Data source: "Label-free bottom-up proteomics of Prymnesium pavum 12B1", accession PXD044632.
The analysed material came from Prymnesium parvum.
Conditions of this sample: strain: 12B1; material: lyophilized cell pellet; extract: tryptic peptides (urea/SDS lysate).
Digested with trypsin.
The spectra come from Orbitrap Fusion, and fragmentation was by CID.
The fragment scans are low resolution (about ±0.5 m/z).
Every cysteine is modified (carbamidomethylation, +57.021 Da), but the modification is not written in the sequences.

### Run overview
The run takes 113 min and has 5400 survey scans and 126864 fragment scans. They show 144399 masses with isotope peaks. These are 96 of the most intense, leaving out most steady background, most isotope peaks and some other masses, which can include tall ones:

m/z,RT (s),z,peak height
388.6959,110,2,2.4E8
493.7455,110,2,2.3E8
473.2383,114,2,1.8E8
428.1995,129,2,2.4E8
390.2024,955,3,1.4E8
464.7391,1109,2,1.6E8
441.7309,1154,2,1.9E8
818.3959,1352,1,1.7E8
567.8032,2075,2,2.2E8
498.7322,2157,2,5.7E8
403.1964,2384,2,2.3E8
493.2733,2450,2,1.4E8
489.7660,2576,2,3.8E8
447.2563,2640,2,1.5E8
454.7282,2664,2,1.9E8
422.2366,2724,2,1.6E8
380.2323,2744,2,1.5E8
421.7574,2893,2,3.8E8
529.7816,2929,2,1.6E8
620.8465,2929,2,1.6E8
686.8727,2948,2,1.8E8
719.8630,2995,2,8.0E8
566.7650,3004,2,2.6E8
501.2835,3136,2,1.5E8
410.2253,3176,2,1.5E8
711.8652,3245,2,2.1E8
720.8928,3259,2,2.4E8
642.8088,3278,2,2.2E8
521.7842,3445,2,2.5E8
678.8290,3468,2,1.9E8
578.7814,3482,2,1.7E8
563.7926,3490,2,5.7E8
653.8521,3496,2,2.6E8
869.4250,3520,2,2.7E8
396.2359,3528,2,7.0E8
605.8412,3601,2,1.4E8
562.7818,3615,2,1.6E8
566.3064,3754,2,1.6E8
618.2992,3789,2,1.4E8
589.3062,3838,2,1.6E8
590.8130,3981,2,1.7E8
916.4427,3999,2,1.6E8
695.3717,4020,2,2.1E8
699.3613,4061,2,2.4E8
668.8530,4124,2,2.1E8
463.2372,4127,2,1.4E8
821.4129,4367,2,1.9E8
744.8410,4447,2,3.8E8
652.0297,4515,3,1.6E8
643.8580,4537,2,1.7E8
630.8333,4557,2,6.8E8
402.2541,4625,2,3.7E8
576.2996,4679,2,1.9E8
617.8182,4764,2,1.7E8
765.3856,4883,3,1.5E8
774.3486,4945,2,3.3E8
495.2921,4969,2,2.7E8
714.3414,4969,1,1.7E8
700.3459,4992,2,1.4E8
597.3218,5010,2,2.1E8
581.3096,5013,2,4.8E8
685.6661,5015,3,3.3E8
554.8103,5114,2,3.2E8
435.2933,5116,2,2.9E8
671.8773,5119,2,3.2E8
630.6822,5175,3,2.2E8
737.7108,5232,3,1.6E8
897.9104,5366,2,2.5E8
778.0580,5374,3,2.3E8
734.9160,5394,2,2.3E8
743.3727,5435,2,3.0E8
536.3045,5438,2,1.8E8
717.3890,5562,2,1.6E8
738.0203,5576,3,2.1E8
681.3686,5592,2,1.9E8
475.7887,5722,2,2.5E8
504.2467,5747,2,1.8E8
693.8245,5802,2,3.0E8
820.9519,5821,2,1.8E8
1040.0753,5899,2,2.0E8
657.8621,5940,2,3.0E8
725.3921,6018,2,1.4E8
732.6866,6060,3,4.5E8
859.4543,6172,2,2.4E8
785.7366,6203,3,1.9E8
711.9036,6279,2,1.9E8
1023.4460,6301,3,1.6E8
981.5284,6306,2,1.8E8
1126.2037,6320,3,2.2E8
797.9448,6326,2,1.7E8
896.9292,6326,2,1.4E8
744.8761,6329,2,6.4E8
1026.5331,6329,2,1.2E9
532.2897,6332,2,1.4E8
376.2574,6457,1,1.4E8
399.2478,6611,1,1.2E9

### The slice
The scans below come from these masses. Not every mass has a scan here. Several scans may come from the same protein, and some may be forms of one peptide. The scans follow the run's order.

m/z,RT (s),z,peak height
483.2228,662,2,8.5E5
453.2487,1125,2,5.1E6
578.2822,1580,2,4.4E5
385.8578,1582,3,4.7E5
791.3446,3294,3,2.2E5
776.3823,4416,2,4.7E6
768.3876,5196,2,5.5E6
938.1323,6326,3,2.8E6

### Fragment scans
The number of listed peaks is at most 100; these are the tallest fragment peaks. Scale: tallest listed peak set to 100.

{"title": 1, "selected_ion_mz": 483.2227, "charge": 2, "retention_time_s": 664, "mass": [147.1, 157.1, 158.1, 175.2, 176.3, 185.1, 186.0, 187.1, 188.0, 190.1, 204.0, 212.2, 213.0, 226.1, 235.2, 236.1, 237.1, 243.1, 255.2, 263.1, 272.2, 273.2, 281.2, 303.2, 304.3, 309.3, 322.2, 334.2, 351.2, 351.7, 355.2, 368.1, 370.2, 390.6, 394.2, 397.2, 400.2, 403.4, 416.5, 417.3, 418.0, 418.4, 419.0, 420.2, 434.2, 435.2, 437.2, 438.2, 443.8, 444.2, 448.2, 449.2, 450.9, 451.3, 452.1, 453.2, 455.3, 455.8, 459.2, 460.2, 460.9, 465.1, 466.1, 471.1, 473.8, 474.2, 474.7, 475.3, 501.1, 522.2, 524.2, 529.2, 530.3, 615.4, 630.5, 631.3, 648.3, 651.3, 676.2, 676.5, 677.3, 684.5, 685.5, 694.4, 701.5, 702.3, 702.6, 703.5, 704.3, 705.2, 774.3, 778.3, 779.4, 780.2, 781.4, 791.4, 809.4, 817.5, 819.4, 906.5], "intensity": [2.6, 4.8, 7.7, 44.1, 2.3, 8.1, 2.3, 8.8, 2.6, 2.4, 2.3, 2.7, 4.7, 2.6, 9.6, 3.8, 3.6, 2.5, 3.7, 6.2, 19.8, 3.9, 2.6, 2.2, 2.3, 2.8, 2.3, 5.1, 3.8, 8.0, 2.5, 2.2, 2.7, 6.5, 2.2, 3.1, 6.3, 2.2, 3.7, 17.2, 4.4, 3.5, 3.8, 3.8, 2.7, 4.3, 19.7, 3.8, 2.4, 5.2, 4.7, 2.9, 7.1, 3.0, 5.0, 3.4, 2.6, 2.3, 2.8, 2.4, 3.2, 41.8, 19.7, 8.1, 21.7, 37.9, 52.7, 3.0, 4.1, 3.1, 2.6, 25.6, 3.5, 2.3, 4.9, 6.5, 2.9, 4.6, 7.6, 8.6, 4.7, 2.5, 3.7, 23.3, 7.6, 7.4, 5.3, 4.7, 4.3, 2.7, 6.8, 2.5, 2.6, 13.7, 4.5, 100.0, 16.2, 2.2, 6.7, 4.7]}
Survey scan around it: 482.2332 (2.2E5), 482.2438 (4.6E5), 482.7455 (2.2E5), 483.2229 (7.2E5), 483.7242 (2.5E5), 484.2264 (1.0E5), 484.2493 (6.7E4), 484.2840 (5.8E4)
Fragment annotation: 175.2: y1 +R, 437.2: y3 +FD, 694.4: y5 +QE, 809.4: y6 +D, 272.2: b2 +RD, 400.2: b3 +Q, 529.2: b4 +E, 791.4: b6 +FD, 157.1: y1-H2O, 255.2: b2-NH3, 474.7: prec-H2O++, 438.2: y3 isotope, 530.3: b4 isotope
Peptide call: RDQEFDR
Confidence: 99%
Source protein: Cysteinyl-tRNA ligase anticodon binding domain-containing protein (AB1Y20_005677, A0AB34J786)

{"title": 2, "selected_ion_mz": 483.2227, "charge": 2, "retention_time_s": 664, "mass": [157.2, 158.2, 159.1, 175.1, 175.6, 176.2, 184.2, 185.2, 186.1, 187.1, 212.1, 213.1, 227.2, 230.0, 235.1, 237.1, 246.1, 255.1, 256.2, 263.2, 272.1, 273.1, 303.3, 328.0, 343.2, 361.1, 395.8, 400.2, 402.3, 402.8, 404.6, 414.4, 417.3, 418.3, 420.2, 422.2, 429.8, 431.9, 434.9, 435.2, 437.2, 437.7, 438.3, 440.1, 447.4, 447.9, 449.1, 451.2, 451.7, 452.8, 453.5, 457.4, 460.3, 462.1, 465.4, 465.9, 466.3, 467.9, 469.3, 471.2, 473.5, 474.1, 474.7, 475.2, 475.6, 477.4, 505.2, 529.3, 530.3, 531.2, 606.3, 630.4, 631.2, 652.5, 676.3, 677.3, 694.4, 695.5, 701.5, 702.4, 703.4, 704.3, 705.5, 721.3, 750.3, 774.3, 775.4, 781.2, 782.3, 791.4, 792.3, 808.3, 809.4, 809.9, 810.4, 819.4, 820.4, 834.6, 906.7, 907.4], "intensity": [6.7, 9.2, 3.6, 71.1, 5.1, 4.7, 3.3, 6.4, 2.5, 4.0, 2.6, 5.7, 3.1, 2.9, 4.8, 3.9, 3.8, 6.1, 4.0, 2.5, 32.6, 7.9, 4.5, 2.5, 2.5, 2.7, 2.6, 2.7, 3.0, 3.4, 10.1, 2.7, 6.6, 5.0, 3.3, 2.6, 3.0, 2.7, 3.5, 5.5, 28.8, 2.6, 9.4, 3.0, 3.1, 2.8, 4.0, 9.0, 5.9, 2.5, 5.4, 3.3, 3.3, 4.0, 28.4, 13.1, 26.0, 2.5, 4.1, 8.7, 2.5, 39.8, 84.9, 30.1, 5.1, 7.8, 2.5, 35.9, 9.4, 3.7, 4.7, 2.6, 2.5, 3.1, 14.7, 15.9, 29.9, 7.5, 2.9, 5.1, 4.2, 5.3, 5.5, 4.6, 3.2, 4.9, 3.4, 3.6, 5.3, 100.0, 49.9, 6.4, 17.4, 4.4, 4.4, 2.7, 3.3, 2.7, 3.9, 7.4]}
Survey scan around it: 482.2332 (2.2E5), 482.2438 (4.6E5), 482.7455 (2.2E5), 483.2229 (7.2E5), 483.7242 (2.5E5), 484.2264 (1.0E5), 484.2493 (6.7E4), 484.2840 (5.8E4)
The same precursor as scan 1 and at about the same time. Recurring here: scan 1's b2, b3, b4, b6, y1, y3, y5 and y6.
Fragment annotation: 175.1: y1 +R, 437.2: y3 +FD, 694.4: y5 +QE, 809.4: y6 +D, 272.1: b2 +RD, 400.2: b3 +Q, 529.3: b4 +E, 676.3: b5 +F, 791.4: b6 +D, 157.2: y1-H2O, 158.2: y1-NH3, 420.2: y3-NH3, 677.3: y5-NH3, 255.1: b2-NH3, 774.3: b6-NH3, 474.1: prec-H2O++, 530.3: b4 isotope, 695.5: y5 isotope, 792.3: b6 isotope
Peptide call: RDQEFDR
Confidence: 99%
Source protein: Cysteinyl-tRNA ligase anticodon binding domain-containing protein (AB1Y20_005677, A0AB34J786)

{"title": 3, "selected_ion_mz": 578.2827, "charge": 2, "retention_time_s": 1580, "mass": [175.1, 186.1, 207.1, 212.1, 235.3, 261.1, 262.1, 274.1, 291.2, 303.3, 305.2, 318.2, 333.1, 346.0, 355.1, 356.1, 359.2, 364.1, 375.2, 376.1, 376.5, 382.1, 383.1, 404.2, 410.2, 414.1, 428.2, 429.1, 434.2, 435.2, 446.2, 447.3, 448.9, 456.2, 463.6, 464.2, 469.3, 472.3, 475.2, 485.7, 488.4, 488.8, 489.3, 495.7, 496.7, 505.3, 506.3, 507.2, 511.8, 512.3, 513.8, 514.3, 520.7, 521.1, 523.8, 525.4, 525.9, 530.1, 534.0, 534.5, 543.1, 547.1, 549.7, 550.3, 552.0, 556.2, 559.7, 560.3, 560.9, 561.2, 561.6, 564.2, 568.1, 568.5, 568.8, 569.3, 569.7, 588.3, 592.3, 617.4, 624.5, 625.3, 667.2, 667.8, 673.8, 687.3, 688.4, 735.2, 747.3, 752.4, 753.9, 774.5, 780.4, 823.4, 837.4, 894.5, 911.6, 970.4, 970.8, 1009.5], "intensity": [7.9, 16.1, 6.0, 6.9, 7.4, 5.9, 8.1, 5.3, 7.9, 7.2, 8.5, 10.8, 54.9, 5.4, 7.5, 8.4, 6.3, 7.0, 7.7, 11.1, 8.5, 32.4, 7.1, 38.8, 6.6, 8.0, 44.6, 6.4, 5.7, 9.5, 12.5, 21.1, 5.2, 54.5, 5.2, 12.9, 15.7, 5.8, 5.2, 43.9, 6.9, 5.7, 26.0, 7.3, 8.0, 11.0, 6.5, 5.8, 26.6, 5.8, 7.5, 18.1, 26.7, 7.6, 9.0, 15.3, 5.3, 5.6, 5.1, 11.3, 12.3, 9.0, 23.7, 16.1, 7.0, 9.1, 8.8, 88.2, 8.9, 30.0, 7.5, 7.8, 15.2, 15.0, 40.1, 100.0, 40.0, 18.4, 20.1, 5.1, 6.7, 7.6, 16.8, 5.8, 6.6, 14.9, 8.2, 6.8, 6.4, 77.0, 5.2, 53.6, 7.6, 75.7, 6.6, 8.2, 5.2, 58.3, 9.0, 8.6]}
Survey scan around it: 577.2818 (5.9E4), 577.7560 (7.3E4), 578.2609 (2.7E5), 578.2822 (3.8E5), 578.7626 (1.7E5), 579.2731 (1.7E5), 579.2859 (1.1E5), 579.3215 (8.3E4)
Fragment annotation: 262.1: y2 +DK, 376.1: y3 +N, 489.3: y4 +L, 588.3: y5 +V, 687.3: y6 +V, 774.5: y7 +S, 456.2: y8++ +H, 520.7: y9++ +E, 382.1: b3 +DEH, 469.3: b4 +S, 568.1: b5 +V, 667.2: b6 +V, 780.4: b7 +L, 1009.5: b9 +ND, 359.2: y3-NH3, 364.1: b3-H2O, 550.3: b5-H2O, 894.5: b8 or y8-NH3, 569.3: prec-H2O++, 383.1: b3 isotope, 688.4: y6 isotope
Peptide call: DEHSVVLNDK
Confidence: 99%
Source protein: Cysteinyl-tRNA ligase anticodon binding domain-containing protein (AB1Y20_005677, A0AB34J786)

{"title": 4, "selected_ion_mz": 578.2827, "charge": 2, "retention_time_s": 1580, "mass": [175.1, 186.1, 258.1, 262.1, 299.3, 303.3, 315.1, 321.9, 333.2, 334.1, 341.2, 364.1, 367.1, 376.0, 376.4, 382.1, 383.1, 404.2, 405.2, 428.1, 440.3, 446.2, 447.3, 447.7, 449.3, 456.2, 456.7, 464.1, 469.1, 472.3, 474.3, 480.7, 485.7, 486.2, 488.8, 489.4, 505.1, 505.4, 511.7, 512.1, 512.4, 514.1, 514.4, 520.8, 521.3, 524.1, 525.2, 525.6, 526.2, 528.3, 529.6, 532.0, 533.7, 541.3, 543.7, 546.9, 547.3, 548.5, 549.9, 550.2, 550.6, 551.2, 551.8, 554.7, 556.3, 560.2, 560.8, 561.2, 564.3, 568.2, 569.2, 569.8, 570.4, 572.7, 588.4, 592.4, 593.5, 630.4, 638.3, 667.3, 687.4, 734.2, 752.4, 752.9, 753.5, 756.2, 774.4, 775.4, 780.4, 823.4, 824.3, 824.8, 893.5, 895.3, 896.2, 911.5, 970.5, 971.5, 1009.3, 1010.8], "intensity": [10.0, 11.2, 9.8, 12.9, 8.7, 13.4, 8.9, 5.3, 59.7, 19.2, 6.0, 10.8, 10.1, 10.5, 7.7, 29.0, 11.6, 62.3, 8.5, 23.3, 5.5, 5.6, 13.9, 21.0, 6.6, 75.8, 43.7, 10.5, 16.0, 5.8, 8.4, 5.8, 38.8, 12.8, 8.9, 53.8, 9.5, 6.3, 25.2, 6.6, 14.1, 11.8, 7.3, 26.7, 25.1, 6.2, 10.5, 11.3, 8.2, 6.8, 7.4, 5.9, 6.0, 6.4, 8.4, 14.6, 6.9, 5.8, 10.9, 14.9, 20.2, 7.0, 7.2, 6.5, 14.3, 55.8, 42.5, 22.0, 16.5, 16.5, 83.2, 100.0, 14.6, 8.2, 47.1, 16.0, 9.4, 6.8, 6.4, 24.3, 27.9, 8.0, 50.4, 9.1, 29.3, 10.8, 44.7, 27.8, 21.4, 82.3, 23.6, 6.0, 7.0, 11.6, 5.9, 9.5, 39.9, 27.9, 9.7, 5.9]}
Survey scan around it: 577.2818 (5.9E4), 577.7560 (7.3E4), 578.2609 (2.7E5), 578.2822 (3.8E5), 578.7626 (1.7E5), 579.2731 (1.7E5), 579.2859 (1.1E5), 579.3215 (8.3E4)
Same precursor as scan 3 and at about the same time. Shared peaks include that scan's b7, y2, y4, y5, y6, y7, y8++ and y9++.
Fragment annotation: 262.1: y2 +DK, 489.4: y4 +LN, 588.4: y5 +V, 687.4: y6 +V, 774.4: y7 +S, 911.5: y8 +H, 456.2: y8++, 520.8: y9++ +E, 382.1: b3 +DEH, 469.1: b4 +S, 568.2: b5 +V, 667.3: b6 +V, 780.4: b7 +L, 472.3: y4-NH3, 893.5: y8-H2O, 364.1: b3-H2O, 550.2: b5-H2O, 569.2: prec-H2O++, 775.4: y7 isotope
Peptide call: DEHSVVLNDK
Confidence: 99%
Source protein: Cysteinyl-tRNA ligase anticodon binding domain-containing protein (AB1Y20_005677, A0AB34J786)

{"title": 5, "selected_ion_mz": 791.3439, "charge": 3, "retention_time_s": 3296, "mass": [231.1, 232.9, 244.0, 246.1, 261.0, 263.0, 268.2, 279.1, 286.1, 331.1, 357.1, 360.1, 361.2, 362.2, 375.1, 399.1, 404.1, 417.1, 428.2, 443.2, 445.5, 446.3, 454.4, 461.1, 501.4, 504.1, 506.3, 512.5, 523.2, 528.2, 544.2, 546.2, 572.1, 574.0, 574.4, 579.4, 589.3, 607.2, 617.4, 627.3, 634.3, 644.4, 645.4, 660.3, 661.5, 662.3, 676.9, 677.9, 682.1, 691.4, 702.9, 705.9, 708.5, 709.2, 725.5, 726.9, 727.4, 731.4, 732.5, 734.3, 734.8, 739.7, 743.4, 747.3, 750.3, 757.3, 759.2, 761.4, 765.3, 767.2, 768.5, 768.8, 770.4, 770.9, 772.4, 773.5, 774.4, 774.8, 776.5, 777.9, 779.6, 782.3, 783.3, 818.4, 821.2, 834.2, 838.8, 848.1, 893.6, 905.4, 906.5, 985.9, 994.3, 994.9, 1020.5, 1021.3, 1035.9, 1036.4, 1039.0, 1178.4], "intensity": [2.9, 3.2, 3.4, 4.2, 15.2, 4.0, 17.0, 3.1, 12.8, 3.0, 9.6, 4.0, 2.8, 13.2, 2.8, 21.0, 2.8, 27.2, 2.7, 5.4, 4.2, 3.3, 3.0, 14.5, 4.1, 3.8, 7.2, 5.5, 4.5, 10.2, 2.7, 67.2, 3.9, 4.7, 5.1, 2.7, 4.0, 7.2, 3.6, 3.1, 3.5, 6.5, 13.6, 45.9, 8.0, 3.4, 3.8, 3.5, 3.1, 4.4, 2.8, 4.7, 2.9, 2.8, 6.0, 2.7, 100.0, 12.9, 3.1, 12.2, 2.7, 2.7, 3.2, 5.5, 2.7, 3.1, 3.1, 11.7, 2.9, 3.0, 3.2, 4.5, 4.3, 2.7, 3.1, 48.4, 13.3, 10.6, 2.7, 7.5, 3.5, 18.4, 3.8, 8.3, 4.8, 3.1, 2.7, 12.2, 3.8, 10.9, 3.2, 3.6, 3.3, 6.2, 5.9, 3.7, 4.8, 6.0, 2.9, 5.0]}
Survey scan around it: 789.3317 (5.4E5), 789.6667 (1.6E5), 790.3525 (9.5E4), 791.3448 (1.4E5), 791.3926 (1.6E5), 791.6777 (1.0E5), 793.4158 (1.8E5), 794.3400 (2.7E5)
Fragment annotation: 660.3: y6, 731.4: y7 +A, 818.4: y8 +S, 905.4: y9 +S, 1020.5: y10 +D, 399.1: b3 +(+42.01)-MKP, 734.3: b13++, 546.2: y5-NH3, 645.4: y13-H2O++, 848.1: b16-H2O++, 732.5: y7 isotope, 906.5: y9 isotope, 1021.3: y10 isotope
Peptide call: (+42.01)-MKPAEHSLEEGTDSSAPSDEGR
Confidence: 90%
Source protein: Sodium/calcium exchanger membrane region domain-containing protein (AB1Y20_002929, A0AB34JCS2)

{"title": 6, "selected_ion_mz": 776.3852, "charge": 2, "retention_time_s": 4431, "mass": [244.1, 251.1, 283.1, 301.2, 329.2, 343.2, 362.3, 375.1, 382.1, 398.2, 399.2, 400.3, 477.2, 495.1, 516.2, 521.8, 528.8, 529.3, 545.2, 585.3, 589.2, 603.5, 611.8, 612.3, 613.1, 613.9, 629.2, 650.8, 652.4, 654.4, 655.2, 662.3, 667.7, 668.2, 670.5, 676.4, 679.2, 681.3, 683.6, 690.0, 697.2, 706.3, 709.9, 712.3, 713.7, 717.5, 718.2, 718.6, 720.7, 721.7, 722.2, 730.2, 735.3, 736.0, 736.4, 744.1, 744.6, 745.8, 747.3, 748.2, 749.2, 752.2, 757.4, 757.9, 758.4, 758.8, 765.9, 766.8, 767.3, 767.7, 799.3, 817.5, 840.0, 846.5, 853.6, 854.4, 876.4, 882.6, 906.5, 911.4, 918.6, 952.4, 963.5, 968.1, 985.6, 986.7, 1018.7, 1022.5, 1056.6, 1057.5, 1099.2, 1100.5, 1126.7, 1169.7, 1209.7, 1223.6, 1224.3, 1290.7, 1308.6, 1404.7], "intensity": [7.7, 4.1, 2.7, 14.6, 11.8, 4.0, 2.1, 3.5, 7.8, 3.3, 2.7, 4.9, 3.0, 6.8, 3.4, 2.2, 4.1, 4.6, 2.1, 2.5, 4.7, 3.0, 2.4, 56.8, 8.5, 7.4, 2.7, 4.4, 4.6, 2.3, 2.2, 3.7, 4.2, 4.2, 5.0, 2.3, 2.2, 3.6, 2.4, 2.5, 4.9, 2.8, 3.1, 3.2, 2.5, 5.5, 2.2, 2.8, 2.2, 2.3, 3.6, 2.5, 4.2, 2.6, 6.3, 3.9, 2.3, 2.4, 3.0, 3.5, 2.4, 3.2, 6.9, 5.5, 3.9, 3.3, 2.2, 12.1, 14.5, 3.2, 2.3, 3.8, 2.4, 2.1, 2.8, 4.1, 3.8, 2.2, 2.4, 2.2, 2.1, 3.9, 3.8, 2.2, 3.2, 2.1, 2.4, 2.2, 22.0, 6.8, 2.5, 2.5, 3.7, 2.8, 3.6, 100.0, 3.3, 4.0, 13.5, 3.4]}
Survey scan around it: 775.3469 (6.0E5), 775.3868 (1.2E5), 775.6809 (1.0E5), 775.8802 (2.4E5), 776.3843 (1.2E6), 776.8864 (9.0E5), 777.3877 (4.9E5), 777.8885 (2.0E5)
Fragment annotation: 244.1: y2 +PK, 343.2: y3 +V, 400.3: y4 +G, 876.4: y8, 963.5: y9 +S, 1223.6: y11 +PY, 612.3: y11++, 329.2: b4, 589.2: b6 +PY, 676.4: b7 +S, 952.4: b9 +EM(+15.99), 1308.6: b13, 1290.7: b13-H2O, 301.2: a4, 398.2: a5, 767.3: prec-H2O++
Peptide call: ASGIPYSEM(+15.99)SIGVPK
Confidence: 99%
Source protein: NAD(P) transhydrogenase, mitochondrial (AB1Y20_018514, A0AB34JNV4)

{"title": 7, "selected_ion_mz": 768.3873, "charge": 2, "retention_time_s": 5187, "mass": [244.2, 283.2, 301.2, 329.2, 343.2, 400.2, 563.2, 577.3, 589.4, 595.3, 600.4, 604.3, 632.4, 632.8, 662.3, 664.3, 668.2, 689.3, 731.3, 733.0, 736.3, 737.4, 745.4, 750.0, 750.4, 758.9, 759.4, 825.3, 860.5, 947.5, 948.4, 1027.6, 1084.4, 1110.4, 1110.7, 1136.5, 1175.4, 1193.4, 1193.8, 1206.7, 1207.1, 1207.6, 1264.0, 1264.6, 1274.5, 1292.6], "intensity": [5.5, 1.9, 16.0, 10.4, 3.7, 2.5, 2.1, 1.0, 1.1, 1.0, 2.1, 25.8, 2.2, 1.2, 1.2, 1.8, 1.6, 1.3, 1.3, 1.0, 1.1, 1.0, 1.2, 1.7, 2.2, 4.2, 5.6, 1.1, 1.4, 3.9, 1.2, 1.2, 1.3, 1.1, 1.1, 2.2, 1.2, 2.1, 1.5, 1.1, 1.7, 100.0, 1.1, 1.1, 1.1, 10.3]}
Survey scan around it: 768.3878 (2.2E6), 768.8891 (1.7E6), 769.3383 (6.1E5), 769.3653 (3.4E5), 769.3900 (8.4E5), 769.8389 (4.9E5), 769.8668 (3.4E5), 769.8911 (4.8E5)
Compared with scan 6, the neutral mass is about 16.00 Da lighter. Shared peaks include that scan's b4, y2, y3 and y4. Moved by the same mass, divided by the ion's charge: that scan's b13 to 1292.6, y9 to 947.5, y11 to 1207.6, y11++ to 604.3.
Fragment annotation: 244.2: y2 +PK, 343.2: y3 +V, 400.2: y4 +G, 600.4: y6 +SI, 947.5: y9 +SEM, 1207.6: y11 +PY, 604.3: y11++, 329.2: b4, 1136.5: b11, 1193.4: b12 +G, 1292.6: b13 +V, 301.2: a4, 759.4: prec-H2O++, 948.4: y9 isotope
Peptide call: ASGIPYSEMSIGVPK
Confidence: 99%
Source protein: NAD(P) transhydrogenase, mitochondrial (AB1Y20_018514, A0AB34JNV4)

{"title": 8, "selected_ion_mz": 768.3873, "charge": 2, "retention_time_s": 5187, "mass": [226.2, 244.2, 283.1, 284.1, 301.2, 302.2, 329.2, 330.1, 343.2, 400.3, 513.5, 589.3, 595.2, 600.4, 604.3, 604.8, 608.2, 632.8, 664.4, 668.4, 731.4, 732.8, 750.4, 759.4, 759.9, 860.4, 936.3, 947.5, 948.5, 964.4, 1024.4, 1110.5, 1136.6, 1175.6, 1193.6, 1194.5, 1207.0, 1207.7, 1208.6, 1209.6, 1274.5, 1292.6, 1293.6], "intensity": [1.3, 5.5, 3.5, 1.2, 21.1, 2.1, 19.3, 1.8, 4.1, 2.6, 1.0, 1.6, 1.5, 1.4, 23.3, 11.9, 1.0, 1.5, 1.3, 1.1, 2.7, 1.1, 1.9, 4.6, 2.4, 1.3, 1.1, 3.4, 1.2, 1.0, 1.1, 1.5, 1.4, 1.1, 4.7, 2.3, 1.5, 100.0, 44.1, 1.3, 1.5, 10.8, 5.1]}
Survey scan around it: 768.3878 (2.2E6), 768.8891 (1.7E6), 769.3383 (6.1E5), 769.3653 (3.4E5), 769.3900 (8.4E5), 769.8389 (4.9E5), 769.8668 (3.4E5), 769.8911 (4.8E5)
The same precursor as scan 7 and at about the same time. Recurring here: that scan's b13, y2, y3, y4, y6, y9, y11 and y11++.
Fragment annotation: 244.2: y2 +PK, 343.2: y3 +V, 400.3: y4 +G, 600.4: y6 +SI, 731.4: y7 +M, 947.5: y9 +SE, 1207.7: y11 +PY, 604.3: y11++, 329.2: b4, 1136.6: b11, 1193.6: b12 +G, 1292.6: b13 +V, 1175.6: b12-H2O, 301.2: a4, 759.4: prec-H2O++, 948.5: y9 isotope, 1194.5: b12 isotope, 1208.6: y11 isotope, 1293.6: b13 isotope
Peptide call: ASGIPYSEMSIGVPK
Confidence: 99%
Source protein: NAD(P) transhydrogenase, mitochondrial (AB1Y20_018514, A0AB34JNV4)

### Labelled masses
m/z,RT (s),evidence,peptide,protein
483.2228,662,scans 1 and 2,RDQEFDR,Cysteinyl-tRNA ligase anticodon binding domain-containing protein (A0AB34J786)
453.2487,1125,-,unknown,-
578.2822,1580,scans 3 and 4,DEHSVVLNDK,Cysteinyl-tRNA ligase anticodon binding domain-containing protein (A0AB34J786)
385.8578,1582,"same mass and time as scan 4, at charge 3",DEHSVVLNDK,Cysteinyl-tRNA ligase anticodon binding domain-containing protein (A0AB34J786)
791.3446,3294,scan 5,(+42.01)-MKPAEHSLEEGTDSSAPSDEGR,Sodium/calcium exchanger membrane region domain-containing protein (A0AB34JCS2)
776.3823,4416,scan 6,ASGIPYSEM(+15.99)SIGVPK,"NAD(P) transhydrogenase, mitochondrial (A0AB34JNV4)"
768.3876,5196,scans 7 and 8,ASGIPYSEMSIGVPK,"NAD(P) transhydrogenase, mitochondrial (A0AB34JNV4)"
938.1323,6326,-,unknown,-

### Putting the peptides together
- Scans 1, 2, 3 and 4: 2 peptides of Cysteinyl-tRNA ligase anticodon binding domain-containing protein (AB1Y20_005677, A0AB34J786). These scans cover residues 448-454 and 464-473 of its 547 residues.